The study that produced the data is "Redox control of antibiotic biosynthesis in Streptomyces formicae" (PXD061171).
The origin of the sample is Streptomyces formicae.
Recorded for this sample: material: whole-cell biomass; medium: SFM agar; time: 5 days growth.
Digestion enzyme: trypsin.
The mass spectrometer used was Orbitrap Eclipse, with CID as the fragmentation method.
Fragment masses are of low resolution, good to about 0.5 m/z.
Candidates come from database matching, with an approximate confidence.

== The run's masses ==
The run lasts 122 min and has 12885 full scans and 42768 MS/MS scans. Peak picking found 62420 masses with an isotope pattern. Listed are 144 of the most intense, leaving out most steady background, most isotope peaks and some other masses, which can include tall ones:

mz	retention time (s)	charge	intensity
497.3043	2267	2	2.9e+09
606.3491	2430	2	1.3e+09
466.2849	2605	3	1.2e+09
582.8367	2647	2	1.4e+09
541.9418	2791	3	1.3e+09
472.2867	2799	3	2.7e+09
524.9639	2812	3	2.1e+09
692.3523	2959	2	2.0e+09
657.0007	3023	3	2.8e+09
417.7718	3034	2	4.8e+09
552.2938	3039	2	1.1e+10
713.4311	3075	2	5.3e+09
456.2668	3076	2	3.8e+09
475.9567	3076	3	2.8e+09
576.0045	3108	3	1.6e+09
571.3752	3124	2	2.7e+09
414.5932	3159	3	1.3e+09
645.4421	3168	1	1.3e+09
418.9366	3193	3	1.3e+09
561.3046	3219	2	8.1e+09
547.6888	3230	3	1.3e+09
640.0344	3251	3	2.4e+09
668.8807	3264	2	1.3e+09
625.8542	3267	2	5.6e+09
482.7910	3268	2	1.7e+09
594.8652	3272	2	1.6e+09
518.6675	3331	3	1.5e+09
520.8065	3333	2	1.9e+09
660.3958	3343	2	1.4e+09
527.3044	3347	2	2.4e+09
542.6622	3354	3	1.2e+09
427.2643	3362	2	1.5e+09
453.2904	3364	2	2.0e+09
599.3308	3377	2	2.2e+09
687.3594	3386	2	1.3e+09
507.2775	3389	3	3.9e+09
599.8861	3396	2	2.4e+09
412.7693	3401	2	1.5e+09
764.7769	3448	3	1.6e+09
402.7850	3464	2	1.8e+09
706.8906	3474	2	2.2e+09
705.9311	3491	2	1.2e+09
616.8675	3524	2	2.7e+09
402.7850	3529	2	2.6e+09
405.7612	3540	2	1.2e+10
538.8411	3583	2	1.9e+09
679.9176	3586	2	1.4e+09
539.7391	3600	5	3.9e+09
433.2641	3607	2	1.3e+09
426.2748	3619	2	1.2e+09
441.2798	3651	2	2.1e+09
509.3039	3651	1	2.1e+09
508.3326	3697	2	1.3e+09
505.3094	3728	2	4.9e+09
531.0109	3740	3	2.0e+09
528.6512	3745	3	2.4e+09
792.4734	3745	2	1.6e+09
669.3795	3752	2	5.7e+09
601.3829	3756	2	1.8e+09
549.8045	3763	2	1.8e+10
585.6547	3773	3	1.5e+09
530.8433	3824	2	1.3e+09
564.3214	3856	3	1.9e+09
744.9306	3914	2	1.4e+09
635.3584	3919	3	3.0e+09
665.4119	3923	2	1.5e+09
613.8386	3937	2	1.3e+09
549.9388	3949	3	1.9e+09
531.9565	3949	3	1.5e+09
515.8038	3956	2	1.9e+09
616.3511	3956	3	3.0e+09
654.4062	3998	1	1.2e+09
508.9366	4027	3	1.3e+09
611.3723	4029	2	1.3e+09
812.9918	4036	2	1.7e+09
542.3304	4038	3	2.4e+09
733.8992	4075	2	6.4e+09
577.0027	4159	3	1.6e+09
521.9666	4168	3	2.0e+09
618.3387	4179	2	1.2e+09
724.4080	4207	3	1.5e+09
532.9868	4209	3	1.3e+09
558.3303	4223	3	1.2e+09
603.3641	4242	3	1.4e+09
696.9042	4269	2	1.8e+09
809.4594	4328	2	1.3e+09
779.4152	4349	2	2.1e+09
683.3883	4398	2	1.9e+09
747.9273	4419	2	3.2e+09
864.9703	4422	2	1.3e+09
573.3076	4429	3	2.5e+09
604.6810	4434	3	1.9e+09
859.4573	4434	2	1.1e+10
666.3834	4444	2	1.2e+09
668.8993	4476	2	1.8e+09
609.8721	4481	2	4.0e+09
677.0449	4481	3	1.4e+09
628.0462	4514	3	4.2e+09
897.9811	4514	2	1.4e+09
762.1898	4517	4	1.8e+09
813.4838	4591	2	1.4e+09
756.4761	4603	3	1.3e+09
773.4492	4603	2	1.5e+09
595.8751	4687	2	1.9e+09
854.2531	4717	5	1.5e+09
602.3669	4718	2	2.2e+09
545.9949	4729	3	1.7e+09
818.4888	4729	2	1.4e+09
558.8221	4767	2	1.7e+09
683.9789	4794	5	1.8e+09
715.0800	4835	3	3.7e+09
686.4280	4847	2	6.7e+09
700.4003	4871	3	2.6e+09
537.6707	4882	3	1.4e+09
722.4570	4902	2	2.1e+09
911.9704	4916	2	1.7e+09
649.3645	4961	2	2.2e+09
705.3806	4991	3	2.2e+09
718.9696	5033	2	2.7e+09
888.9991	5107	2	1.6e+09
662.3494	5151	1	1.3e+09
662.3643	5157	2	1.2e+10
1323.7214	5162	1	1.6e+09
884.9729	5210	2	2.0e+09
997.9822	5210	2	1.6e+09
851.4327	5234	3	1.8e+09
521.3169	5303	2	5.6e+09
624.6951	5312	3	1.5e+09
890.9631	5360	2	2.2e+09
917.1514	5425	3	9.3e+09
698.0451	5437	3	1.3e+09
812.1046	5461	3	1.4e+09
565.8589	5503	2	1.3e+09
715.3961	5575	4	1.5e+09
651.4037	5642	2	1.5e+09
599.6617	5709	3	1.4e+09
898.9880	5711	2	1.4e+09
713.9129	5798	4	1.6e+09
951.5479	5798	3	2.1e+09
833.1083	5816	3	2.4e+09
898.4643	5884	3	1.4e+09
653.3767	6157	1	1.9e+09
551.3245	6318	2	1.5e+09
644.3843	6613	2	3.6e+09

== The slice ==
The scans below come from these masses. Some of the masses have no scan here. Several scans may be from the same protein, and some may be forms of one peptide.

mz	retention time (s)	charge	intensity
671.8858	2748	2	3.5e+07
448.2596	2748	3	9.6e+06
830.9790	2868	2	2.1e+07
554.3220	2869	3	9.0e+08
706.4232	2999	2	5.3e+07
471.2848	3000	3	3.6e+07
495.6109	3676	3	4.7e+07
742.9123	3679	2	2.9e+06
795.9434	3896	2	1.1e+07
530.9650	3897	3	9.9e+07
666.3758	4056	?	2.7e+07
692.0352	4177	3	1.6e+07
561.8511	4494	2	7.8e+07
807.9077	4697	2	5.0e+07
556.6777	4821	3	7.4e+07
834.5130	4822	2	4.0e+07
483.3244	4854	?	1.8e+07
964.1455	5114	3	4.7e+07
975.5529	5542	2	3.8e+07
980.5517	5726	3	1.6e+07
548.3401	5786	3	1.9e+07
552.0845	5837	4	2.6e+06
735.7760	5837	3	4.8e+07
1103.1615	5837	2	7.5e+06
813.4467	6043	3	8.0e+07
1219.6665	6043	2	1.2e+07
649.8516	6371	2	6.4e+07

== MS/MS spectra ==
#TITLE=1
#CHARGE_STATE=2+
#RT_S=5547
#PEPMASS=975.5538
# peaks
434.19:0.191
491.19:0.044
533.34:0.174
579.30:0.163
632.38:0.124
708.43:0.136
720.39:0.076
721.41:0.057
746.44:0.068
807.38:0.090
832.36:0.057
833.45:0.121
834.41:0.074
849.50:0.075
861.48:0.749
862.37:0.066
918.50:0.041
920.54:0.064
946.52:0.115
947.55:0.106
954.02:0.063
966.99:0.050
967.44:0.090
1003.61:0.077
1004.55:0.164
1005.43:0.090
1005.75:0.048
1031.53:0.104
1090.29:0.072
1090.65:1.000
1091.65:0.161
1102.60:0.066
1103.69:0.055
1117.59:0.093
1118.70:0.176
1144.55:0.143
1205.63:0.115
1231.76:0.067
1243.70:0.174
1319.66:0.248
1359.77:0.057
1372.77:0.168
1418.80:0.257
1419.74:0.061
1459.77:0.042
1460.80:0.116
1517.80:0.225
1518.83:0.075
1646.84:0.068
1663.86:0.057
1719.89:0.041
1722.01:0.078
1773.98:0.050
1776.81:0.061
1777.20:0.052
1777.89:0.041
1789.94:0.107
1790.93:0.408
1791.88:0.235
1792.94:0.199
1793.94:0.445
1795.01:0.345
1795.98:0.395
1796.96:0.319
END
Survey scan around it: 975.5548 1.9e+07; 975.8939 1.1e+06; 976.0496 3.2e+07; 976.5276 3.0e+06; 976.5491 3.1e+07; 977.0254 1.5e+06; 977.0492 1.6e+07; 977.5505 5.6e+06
Proposed peptide: (tmtpro)-GETQILGVTTLNMLR [0.90]
From: Polyribonucleotide nucleotidyltransferase (pnp, A0A291QHG1)
Peak assignments:
  491.19 b2
  533.34 y4
  720.39 b4
  833.45 b5
  834.41 b5 isotope
  918.50 a6
  946.52 b6
  967.44 parent-NH3²⁺
  1003.61 b7
  1004.55 y9
  1005.43 y9 isotope
  1102.60 b8
  1103.69 b8 isotope
  1117.59 y10
  1459.77 y13

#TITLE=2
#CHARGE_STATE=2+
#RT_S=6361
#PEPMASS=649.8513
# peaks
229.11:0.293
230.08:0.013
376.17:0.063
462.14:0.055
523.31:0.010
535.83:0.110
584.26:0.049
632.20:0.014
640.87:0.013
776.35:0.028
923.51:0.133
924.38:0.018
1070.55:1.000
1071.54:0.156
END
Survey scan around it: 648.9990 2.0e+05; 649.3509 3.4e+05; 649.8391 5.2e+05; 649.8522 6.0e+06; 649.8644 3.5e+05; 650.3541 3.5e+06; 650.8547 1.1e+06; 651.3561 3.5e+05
Proposed peptide: (tmtpro)-DQLDFFPL [0.90]
From: Polyribonucleotide nucleotidyltransferase (pnp, A0A291QHG1)
Peak assignments:
  229.11 y2
  376.17 y3
  523.31 y4
  584.26 b7²⁺
  776.35 b4
  923.51 b5
  924.38 b5 isotope
  1070.55 b6
  1071.54 b6 isotope

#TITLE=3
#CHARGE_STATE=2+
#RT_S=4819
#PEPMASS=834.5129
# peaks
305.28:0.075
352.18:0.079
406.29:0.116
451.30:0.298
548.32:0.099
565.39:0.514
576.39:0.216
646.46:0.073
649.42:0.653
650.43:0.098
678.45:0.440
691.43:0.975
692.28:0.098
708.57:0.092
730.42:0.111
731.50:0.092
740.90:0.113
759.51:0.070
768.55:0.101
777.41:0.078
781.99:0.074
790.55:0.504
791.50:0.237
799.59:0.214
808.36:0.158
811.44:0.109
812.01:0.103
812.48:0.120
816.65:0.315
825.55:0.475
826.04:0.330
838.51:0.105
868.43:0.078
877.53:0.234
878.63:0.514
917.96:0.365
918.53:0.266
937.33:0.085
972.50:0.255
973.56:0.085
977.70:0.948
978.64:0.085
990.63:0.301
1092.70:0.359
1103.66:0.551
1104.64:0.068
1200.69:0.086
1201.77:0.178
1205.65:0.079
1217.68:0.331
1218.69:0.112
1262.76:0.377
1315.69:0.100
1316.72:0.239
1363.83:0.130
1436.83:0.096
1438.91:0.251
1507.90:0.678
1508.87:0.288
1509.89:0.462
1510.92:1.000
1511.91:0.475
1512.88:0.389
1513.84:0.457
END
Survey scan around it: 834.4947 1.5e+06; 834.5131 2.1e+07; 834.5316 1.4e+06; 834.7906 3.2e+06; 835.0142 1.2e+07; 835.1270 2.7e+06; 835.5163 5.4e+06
Proposed peptide: (tmtpro)-TGLDVSLLNK(tmtpro) [0.99]
From: Putative secreted protein (KY5_1774c, A0A291Q5B0)
Peak assignments:
  406.29 b1
  451.30 y1
  548.32 a3 or y2-NH3
  565.39 y2
  576.39 b3
  678.45 y3
  691.43 b4
  692.28 b4 isotope
  790.55 b5
  825.55 parent-H2O²⁺
  877.53 b6
  878.63 y5
  972.50 b7-H2O
  973.56 b7-H2O isotope
  977.70 y6
  978.64 y6 isotope
  990.63 b7
  1092.70 y7
  1103.66 b8
  1104.64 b8 isotope
  1200.69 b9-NH3
  1205.65 y8
  1217.68 b9
  1218.69 b9 isotope
  1262.76 y9

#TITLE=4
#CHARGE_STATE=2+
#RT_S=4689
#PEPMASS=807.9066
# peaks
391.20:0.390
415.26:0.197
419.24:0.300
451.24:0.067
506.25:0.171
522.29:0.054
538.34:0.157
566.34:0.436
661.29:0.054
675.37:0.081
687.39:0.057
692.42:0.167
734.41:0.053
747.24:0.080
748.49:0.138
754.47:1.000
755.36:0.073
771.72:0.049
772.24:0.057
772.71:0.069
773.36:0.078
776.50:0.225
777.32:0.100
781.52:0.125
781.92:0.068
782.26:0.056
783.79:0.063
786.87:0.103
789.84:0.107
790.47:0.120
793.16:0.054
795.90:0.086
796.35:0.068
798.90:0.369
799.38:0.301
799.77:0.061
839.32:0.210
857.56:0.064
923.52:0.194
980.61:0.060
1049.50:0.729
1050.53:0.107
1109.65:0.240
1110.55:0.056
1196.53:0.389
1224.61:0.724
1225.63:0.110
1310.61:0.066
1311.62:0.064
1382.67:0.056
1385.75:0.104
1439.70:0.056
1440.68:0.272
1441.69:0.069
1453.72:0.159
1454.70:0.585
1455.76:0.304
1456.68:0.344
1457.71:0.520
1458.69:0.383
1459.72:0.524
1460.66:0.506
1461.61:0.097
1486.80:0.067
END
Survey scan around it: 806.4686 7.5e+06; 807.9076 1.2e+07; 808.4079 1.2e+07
Proposed peptide: (tmtpro)-NFPIFGEDSER [0.99]
From: Thioredoxin domain-containing protein (KY5_3878c, A0A291QBL1)
Peak assignments:
  391.20 y3
  419.24 b1
  506.25 y4
  538.34 a2
  566.34 b2
  692.42 y6
  748.49 a4
  776.50 b4
  777.32 b4 isotope
  798.90 parent-H2O²⁺
  839.32 y7
  923.52 b5
  980.61 b6
  1049.50 y9
  1050.53 y9 isotope
  1109.65 b7
  1110.55 b7 isotope
  1196.53 y10
  1224.61 b8
  1225.63 b8 isotope
  1311.62 b9
  1440.68 b10
  1441.69 b10 isotope

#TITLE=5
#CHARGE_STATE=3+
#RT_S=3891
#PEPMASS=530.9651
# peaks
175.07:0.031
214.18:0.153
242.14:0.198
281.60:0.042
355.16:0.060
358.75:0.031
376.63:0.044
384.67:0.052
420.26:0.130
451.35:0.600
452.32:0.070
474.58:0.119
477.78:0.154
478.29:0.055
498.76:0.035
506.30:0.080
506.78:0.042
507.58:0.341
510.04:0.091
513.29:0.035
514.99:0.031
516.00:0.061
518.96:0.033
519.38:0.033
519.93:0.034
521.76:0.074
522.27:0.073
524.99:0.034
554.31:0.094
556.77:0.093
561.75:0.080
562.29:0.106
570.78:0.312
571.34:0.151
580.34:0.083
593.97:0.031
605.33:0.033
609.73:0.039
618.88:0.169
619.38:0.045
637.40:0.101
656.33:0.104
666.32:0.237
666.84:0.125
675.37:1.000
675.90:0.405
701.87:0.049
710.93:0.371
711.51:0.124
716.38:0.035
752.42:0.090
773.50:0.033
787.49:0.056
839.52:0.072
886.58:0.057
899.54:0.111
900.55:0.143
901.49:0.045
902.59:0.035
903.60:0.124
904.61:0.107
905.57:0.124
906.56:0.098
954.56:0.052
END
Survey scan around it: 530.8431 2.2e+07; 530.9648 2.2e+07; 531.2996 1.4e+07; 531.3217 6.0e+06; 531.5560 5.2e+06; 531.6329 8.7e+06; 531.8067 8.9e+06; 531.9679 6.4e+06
Proposed peptide: (tmtpro)-QFDGTTWK(tmtpro) [0.90]
From: Transglutaminase-like enzyme, putative cysteine protease (KY5_2076, A0A291Q6M9)
Peak assignments:
  420.26 y4²⁺
  451.35 y1
  452.32 y1 isotope
  477.78 b6²⁺
  506.30 y6²⁺
  570.78 b7²⁺
  580.34 b2
  619.38 y2-H2O
  637.40 y2
  752.42 b4
  839.52 y4
  954.56 b6

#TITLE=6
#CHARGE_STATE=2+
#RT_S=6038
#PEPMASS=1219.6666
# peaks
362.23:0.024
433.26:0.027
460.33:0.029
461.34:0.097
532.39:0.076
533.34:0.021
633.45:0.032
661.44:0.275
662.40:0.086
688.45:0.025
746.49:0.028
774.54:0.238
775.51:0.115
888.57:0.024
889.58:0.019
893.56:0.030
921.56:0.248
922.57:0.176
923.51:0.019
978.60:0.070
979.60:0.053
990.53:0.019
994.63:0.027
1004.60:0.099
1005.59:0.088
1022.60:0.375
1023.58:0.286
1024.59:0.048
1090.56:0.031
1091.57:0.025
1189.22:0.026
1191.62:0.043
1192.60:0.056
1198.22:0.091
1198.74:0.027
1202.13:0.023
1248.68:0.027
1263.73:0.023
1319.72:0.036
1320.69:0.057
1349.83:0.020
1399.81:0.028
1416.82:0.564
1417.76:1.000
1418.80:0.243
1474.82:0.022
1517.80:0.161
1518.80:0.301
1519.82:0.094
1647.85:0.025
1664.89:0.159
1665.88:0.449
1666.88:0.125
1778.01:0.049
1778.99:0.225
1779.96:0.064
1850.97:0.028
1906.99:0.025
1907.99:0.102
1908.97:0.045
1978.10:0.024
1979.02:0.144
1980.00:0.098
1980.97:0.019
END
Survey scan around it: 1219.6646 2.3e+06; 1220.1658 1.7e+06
Proposed peptide: (tmtpro)-GVAEIFTPGATTTSIVEWVR [0.99]
From: Putative isobutyryl-CoA mutase, chain B (KY5_4891, A0A291QDY2)
Peak assignments:
  362.23 b1
  433.26 a2
  460.33 y3
  461.34 b2
  532.39 b3
  533.34 b3 isotope
  633.45 a4
  661.44 b4
  662.40 b4 isotope
  688.45 y5
  746.49 a5
  774.54 b5
  775.51 b5 isotope
  888.57 y7
  893.56 a6
  921.56 b6
  922.57 b6 isotope
  994.63 a7
  1004.60 b7-H2O
  1022.60 b7
  1023.58 b7 isotope
  1090.56 y9
  1191.62 y10
  1319.72 y12
  1320.69 a11
  1399.81 y13-NH3
  1416.82 y13
  1517.80 y14
  1647.85 y15-NH3
  1664.89 y15
  1778.01 y16
  1906.99 y17
  1978.10 y18
  1979.02 b17
  1980.00 b17 isotope

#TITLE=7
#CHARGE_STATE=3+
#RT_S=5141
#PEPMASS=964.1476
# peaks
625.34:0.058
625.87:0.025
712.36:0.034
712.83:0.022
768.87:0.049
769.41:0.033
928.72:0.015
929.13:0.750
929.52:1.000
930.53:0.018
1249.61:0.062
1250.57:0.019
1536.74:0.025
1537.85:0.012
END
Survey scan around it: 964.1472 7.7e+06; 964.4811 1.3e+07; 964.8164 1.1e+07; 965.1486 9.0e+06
Proposed peptide: no reliable match

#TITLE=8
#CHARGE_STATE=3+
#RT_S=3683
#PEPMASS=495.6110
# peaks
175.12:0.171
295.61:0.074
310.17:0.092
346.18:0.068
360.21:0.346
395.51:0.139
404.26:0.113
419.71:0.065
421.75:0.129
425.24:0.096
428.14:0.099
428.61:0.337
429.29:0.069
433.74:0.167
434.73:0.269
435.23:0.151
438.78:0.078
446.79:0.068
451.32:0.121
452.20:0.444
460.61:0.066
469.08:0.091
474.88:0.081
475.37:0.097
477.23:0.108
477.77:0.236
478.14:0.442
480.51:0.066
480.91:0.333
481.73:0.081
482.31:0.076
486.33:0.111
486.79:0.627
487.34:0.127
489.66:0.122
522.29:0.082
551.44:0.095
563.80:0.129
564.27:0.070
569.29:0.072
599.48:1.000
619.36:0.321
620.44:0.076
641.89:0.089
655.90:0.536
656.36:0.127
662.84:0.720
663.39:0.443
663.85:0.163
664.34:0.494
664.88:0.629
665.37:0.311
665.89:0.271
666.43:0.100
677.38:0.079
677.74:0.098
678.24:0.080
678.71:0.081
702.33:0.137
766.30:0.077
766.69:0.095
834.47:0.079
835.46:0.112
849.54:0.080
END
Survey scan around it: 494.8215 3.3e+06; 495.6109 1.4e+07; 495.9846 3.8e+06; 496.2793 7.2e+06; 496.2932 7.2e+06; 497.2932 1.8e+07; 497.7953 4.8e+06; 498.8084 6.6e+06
Proposed peptide: (tmtpro)-REEFPYAIR [0.99]
From: Polyribonucleotide nucleotidyltransferase (pnp, A0A291QHG1)
Peak assignments:
  175.12 y1
  295.61 b2²⁺
  310.17 y5²⁺
  360.21 b3²⁺
  433.74 b4²⁺
  482.31 b5²⁺
  489.66 parent-H2O³⁺
  522.29 y4
  563.80 b6²⁺
  599.48 b7²⁺
  619.36 y5
  620.44 y5 isotope
  655.90 b8²⁺
  702.33 b3-NH3
  766.30 y6

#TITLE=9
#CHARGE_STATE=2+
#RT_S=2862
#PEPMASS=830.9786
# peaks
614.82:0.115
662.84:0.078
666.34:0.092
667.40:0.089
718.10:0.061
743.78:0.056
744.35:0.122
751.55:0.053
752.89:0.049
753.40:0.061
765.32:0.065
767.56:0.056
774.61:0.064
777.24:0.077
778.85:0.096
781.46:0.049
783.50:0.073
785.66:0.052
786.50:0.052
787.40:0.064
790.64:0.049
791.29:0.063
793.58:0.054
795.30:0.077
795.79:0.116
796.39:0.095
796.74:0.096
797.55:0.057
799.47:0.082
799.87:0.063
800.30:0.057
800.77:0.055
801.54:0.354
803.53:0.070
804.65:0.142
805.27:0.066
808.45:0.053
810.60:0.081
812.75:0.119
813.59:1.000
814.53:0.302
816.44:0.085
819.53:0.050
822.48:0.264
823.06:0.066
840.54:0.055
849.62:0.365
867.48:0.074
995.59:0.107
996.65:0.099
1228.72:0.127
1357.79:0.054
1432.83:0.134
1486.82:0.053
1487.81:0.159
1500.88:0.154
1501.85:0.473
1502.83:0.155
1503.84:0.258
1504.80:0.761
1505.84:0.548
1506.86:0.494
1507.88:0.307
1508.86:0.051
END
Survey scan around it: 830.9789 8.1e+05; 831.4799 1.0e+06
Proposed peptide: (tmtpro)-EK(tmtpro)EISGAYR [0.90]
From: Polyribonucleotide nucleotidyltransferase (pnp, A0A291QHG1)
Peak assignments:
  614.82 y8²⁺
  666.34 y6
  777.24 y7-H2O
  795.30 y7
  849.62 b2-NH3
  995.59 b3
  1486.82 b8

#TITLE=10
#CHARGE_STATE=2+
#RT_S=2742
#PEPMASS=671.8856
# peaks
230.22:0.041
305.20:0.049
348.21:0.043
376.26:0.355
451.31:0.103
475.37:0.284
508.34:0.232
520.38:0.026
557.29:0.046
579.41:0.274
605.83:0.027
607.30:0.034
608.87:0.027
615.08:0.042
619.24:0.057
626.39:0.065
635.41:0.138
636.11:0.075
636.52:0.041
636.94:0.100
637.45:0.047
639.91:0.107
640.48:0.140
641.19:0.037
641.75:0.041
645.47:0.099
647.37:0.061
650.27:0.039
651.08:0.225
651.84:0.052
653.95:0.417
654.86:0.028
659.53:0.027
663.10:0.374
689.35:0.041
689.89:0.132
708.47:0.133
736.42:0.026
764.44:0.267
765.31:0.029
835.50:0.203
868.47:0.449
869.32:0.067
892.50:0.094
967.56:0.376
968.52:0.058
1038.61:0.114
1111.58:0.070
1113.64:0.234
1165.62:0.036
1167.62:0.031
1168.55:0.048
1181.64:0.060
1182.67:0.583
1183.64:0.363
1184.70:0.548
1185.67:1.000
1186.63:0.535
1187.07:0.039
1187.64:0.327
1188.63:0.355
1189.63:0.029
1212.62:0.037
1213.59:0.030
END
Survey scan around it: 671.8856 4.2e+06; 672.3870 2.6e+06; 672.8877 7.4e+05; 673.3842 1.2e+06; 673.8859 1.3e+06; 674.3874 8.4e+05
Proposed peptide: (tmtpro)-AVC(cam)EAGK(tmtpro) [0.99]
From: Putative secreted protein (KY5_1774c, A0A291Q5B0)
Peak assignments:
  348.21 a1
  376.26 b1
  451.31 y1
  475.37 b2
  508.34 y2
  579.41 y3
  607.30 a3
  635.41 b3
  663.10 parent-H2O²⁺
  708.47 y4
  736.42 a4
  764.44 b4
  765.31 b4 isotope
  835.50 b5
  868.47 y5
  869.32 y5 isotope
  892.50 b6
  967.56 y6
  968.52 y6 isotope

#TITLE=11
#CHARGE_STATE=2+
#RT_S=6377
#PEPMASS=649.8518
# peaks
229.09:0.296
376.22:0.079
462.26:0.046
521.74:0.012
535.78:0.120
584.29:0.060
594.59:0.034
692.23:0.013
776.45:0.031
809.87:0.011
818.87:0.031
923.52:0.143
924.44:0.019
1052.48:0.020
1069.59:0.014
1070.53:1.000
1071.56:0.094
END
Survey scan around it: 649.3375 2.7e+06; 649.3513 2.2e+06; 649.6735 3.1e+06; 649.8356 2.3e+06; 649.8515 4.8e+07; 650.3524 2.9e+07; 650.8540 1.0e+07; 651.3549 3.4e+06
Same precursor as scan 2 and at about the same time. The peaks in common include scan 2's b4, b5, b6, y2 and y3.
Proposed peptide: (tmtpro)-DQLDFFPL [0.85]
From: Polyribonucleotide nucleotidyltransferase (pnp, A0A291QHG1)
Peak assignments:
  229.09 y2
  376.22 y3
  776.45 b4
  923.52 b5
  924.44 b5 isotope
  1052.48 b6-H2O
  1070.53 b6
  1071.56 b6 isotope

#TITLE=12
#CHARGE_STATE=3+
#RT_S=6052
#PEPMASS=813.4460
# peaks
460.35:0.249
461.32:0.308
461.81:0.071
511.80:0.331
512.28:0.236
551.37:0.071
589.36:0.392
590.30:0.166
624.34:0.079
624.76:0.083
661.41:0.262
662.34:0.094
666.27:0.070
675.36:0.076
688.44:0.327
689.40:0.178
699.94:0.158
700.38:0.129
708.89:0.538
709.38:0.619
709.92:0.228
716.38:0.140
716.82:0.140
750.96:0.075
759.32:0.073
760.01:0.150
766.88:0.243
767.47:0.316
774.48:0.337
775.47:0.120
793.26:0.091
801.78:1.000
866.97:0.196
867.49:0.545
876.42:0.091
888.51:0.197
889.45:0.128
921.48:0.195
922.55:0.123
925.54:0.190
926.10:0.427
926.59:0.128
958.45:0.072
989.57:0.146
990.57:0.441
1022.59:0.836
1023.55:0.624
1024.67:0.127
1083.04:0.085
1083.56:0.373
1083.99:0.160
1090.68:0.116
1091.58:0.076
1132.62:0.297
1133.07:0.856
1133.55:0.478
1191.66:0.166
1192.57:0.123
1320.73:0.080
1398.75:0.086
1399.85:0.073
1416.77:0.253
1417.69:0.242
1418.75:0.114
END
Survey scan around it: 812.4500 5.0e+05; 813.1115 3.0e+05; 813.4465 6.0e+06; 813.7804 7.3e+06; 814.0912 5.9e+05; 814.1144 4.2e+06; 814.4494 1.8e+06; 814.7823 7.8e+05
The same neutral mass as scan 6, at another charge and at about the same time. Recurring here: scan 6's b6, b7, y3, y5, y7, y9, y10 and y13.
Proposed peptide: (tmtpro)-GVAEIFTPGATTTSIVEWVR [0.99]
From: Putative isobutyryl-CoA mutase, chain B (KY5_4891, A0A291QDY2)
Peak assignments:
  460.35 y3
  461.32 b2
  589.36 y4
  590.30 y4 isotope
  624.34 b10²⁺
  661.41 b4
  662.34 b4 isotope
  675.36 b11²⁺
  688.44 y5
  689.40 y5 isotope
  699.94 y13-H2O²⁺
  708.89 y13²⁺
  716.38 b12-H2O²⁺
  759.32 y14²⁺
  774.48 b5
  775.47 b5 isotope
  866.97 b15-H2O²⁺
  888.51 y7
  921.48 b6
  922.55 b6 isotope
  925.54 b16²⁺
  989.57 y8
  1022.59 b7
  1023.55 b7 isotope
  1083.56 b18²⁺
  1090.68 y9
  1091.58 y9 isotope
  1133.07 b19²⁺
  1191.66 y10
  1192.57 y10 isotope
  1398.75 y13-H2O
  1399.85 y13-H2O isotope
  1416.77 y13
  1417.69 y13 isotope

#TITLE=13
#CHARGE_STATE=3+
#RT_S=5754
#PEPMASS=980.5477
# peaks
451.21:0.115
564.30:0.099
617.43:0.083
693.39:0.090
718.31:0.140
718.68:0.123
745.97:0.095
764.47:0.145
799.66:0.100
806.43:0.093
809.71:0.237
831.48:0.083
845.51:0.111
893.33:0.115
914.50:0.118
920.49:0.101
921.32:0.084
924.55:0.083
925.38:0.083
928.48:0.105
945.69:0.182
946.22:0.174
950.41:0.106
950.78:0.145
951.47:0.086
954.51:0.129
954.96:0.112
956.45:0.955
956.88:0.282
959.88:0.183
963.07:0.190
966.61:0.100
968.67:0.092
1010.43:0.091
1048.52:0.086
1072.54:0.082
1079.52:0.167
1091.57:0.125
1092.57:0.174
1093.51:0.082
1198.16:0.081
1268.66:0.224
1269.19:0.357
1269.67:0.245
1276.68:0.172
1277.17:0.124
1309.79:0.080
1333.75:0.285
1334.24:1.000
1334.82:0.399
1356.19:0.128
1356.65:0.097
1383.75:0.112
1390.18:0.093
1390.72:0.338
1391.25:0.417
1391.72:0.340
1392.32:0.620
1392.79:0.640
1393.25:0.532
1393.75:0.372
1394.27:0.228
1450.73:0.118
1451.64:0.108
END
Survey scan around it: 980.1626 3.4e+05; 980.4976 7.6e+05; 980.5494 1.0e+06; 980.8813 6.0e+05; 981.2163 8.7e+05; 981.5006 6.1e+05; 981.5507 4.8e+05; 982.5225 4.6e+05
Proposed peptide: (tmtpro)-VAAAVEQVLYAPRPQLPAGLSDDVR [0.90]
From: Transglutaminase-like enzyme, putative cysteine protease (KY5_2076, A0A291Q6M9)
Peak assignments:
  617.43 b4
  845.51 b6
  956.45 b7-NH3
  1048.52 y19²⁺
  1072.54 b8
  1268.66 y24²⁺
  1276.68 b22²⁺
  1333.75 b23²⁺
  1383.75 b24²⁺

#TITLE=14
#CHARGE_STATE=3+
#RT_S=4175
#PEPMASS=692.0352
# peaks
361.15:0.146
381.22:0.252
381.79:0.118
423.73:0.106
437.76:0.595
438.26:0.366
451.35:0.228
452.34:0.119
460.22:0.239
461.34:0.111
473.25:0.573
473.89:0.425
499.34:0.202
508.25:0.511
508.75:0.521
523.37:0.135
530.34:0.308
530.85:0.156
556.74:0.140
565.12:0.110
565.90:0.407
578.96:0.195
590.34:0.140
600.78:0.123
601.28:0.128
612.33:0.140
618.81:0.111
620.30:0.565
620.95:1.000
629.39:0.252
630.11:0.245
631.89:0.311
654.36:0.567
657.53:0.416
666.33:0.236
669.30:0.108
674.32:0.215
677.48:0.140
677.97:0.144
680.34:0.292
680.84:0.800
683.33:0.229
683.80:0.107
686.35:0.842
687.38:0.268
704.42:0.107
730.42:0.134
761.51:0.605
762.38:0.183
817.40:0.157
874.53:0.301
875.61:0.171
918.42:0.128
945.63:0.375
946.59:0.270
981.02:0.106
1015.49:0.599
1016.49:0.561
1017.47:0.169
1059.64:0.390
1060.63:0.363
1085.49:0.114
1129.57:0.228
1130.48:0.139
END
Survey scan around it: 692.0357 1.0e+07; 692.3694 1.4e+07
Proposed peptide: (tmtpro)-ATINGIANPTMPEVGER [0.99]
From: Polyribonucleotide nucleotidyltransferase (pnp, A0A291QHG1)
Peak assignments:
  361.15 y3
  460.22 y4
  508.25 y9²⁺
  530.34 b8²⁺
  578.96 b9²⁺
  590.34 b3
  601.28 y11²⁺
  629.39 b10²⁺
  657.53 y12²⁺
  669.30 y6-NH3
  686.35 y6
  704.42 b4
  761.51 b5
  762.38 b5 isotope
  817.40 y7
  874.53 b6
  875.61 b6 isotope
  918.42 y8
  945.63 b7
  946.59 b7 isotope
  1015.49 y9
  1059.64 b8
  1129.57 y10
  1130.48 y10 isotope

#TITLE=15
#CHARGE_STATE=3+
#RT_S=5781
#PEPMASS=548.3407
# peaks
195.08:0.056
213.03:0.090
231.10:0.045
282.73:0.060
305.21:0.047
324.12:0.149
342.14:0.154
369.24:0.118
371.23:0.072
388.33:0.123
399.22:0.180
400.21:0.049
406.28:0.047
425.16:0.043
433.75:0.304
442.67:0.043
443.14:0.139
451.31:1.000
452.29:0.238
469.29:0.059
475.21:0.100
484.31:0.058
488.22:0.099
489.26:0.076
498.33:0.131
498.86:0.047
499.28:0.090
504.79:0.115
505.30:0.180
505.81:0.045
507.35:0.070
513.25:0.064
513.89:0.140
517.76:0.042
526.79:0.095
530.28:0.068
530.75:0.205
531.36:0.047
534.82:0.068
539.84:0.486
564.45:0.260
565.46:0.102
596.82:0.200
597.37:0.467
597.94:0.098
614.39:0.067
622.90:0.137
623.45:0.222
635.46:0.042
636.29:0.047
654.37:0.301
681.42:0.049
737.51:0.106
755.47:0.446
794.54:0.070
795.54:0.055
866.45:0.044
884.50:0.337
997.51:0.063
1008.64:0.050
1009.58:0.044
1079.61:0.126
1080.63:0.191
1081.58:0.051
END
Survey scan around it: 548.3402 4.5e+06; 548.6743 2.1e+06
Proposed peptide: LDGIPASVLAAALK(tmtpro) [0.85]
From: Polyribonucleotide nucleotidyltransferase (pnp, A0A291QHG1)
Peak assignments:
  282.73 y2²⁺
  371.23 a4
  399.22 b4
  400.21 b4 isotope
  433.75 b9²⁺
  451.31 y1
  452.29 y1 isotope
  469.29 b10²⁺
  504.79 b11²⁺
  564.45 y2
  565.46 y2 isotope
  596.82 b13²⁺
  622.90 y10²⁺
  635.46 y3
  636.29 b7-H2O
  654.37 b7
  866.45 b9
  1008.64 b11
  1079.61 b12

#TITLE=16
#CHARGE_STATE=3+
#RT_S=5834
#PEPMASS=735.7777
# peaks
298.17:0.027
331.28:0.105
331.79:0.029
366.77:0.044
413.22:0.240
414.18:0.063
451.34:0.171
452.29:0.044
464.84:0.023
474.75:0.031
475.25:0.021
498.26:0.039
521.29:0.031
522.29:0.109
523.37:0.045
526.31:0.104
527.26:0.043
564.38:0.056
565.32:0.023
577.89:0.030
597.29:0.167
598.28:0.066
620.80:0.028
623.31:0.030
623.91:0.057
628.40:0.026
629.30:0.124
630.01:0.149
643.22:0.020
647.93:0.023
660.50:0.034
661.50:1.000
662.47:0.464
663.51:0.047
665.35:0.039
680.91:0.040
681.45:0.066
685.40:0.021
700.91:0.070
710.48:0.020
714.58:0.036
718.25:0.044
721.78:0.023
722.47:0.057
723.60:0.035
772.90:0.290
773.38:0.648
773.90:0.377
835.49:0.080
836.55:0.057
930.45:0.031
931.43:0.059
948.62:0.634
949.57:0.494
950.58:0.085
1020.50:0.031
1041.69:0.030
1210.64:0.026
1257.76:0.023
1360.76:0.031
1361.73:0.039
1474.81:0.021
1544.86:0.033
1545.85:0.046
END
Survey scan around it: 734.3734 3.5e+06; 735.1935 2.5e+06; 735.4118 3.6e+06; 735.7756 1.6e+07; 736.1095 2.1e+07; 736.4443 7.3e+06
Proposed peptide: (tmtpro)-VFGGGIIPEADIAPLK(tmtpro) [0.99]
From: Putative isobutyryl-CoA mutase, chain B (KY5_4891, A0A291QDY2)
Peak assignments:
  331.28 y3²⁺
  366.77 y4²⁺
  451.34 y1
  452.29 y1 isotope
  564.38 y2
  565.32 y2 isotope
  623.31 b10²⁺
  629.30 y9²⁺
  661.50 y3
  662.47 y3 isotope
  665.35 b4
  680.91 b11²⁺
  714.58 y4-H2O
  722.47 b5
  723.60 b5 isotope
  773.38 b13²⁺
  835.49 b6
  948.62 b7
  1257.76 y9
  1360.76 b11
  1544.86 b13

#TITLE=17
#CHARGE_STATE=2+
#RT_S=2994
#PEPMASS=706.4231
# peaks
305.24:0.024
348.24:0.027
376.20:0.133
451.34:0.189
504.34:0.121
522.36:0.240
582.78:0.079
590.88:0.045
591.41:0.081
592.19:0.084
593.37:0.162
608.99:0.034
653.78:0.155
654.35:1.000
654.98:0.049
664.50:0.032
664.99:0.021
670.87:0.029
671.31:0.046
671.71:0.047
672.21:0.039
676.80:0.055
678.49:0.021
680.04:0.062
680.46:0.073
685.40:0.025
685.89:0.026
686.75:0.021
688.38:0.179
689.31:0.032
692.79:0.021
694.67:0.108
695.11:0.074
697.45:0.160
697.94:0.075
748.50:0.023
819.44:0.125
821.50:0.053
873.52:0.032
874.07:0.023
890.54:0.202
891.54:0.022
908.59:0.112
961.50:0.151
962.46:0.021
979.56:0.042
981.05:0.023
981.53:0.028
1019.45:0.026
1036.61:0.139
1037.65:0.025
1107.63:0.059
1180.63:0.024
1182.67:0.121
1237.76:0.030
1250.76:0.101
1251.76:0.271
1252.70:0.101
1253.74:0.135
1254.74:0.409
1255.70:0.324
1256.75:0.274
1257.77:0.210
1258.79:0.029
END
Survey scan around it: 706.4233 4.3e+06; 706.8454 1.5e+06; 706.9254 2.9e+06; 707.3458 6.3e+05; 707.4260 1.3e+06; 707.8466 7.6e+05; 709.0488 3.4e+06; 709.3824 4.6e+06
Proposed peptide: (tmtpro)-AQSDLAAK(tmtpro) [0.99]
From: Polyribonucleotide nucleotidyltransferase (pnp, A0A291QHG1)
Peak assignments:
  348.24 a1
  376.20 b1
  451.34 y1
  504.34 b2
  522.36 y2
  591.41 b3
  593.37 y3
  688.38 b4-H2O
  697.45 parent-H2O²⁺
  819.44 b5
  821.50 y5
  873.52 b6-NH3
  890.54 b6
  908.59 y6
  961.50 b7
  962.46 b7 isotope
  1036.61 y7
  1037.65 y7 isotope

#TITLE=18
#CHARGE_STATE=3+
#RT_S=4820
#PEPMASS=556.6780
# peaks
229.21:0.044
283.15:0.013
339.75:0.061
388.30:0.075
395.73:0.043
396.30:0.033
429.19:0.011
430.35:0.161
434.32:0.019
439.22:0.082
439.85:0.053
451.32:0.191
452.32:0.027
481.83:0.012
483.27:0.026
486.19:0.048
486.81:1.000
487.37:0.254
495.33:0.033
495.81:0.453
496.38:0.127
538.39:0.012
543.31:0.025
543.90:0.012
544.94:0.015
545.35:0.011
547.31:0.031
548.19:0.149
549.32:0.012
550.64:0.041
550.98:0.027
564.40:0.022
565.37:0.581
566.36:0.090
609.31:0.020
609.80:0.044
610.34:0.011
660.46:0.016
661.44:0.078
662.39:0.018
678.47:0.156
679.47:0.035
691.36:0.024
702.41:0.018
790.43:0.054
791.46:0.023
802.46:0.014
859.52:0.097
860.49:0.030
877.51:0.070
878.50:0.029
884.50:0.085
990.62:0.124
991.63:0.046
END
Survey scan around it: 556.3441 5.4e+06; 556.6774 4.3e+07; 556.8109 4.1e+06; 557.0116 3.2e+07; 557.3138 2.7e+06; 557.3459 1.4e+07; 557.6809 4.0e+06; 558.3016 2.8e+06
Same neutral mass as scan 3, at another charge and at about the same time. Recurring here: scan 3's b4, b5, b6, b7, y1, y2 and y3.
Proposed peptide: (tmtpro)-TGLDVSLLNK(tmtpro) [0.99]
From: Putative secreted protein (KY5_1774c, A0A291Q5B0)
Peak assignments:
  339.75 y3²⁺
  395.73 b5²⁺
  430.35 b6-H2O²⁺
  439.22 b6²⁺
  451.32 y1
  452.32 y1 isotope
  486.81 b7-H2O²⁺
  495.81 b7²⁺
  543.31 b8-H2O²⁺
  565.37 y2
  566.36 y2 isotope
  661.44 y3-NH3
  662.39 y3-NH3 isotope
  678.47 y3
  679.47 y3 isotope
  691.36 b4
  790.43 b5
  859.52 b6-H2O
  860.49 b6-H2O isotope
  877.51 b6
  990.62 b7
  991.63 b7 isotope

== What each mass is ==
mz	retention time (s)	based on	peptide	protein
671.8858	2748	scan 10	(tmtpro)-AVC(cam)EAGK(tmtpro)	Putative secreted protein (A0A291Q5B0)
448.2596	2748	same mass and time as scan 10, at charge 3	(tmtpro)-AVC(cam)EAGK(tmtpro)	Putative secreted protein (A0A291Q5B0)
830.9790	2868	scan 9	(tmtpro)-EK(tmtpro)EISGAYR	pnp
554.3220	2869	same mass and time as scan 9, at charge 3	(tmtpro)-EK(tmtpro)EISGAYR	pnp
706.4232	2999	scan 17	(tmtpro)-AQSDLAAK(tmtpro)	pnp
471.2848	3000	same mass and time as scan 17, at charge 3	(tmtpro)-AQSDLAAK(tmtpro)	pnp
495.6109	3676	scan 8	(tmtpro)-REEFPYAIR	pnp
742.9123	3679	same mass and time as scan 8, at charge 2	(tmtpro)-REEFPYAIR	pnp
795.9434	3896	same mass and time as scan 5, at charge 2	(tmtpro)-QFDGTTWK(tmtpro)	Transglutaminase-like enzyme, putative cysteine protease (A0A291Q6M9)
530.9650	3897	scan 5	(tmtpro)-QFDGTTWK(tmtpro)	Transglutaminase-like enzyme, putative cysteine protease (A0A291Q6M9)
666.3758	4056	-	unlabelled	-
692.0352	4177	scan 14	(tmtpro)-ATINGIANPTMPEVGER	pnp
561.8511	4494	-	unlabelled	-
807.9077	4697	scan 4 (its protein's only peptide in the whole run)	(tmtpro)-NFPIFGEDSER	Thioredoxin domain-containing protein (A0A291QBL1) (rests on one peptide)
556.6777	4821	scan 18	(tmtpro)-TGLDVSLLNK(tmtpro)	Putative secreted protein (A0A291Q5B0)
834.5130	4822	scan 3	(tmtpro)-TGLDVSLLNK(tmtpro)	Putative secreted protein (A0A291Q5B0)
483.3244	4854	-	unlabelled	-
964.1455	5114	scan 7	unlabelled	-
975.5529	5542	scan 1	(tmtpro)-GETQILGVTTLNMLR	pnp
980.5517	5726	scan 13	(tmtpro)-VAAAVEQVLYAPRPQLPAGLSDDVR	Transglutaminase-like enzyme, putative cysteine protease (A0A291Q6M9)
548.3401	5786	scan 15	LDGIPASVLAAALK(tmtpro)	pnp
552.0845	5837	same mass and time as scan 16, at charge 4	(tmtpro)-VFGGGIIPEADIAPLK(tmtpro)	Putative isobutyryl-CoA mutase, chain B (A0A291QDY2)
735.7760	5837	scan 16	(tmtpro)-VFGGGIIPEADIAPLK(tmtpro)	Putative isobutyryl-CoA mutase, chain B (A0A291QDY2)
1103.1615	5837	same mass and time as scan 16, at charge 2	(tmtpro)-VFGGGIIPEADIAPLK(tmtpro)	Putative isobutyryl-CoA mutase, chain B (A0A291QDY2)
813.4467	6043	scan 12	(tmtpro)-GVAEIFTPGATTTSIVEWVR	Putative isobutyryl-CoA mutase, chain B (A0A291QDY2)
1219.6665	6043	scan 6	(tmtpro)-GVAEIFTPGATTTSIVEWVR	Putative isobutyryl-CoA mutase, chain B (A0A291QDY2)
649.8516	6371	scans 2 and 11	(tmtpro)-DQLDFFPL	pnp

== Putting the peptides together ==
- Scans 1, 2, 8, 9, 11, 14, 15 and 17: 7 peptides of Polyribonucleotide nucleotidyltransferase (pnp, A0A291QHG1). These scans cover residues 59-66, 242-249, 314-322, 370-384, 442-450, 539-552 and 637-653 of its 738 residues.
- Scans 3, 10 and 18: 2 peptides of Putative secreted protein (KY5_1774c, A0A291Q5B0). These scans cover residues 50-59 and 146-152 of its 305 residues.
- Scans 5 and 13: 2 peptides of Transglutaminase-like enzyme, putative cysteine protease (KY5_2076, A0A291Q6M9). These scans cover residues 309-316 and 718-742 of its 811 residues.
- Scans 6, 12 and 16: 2 peptides of Putative isobutyryl-CoA mutase, chain B (KY5_4891, A0A291QDY2). These scans cover residues 92-107 and 110-129 of its 138 residues.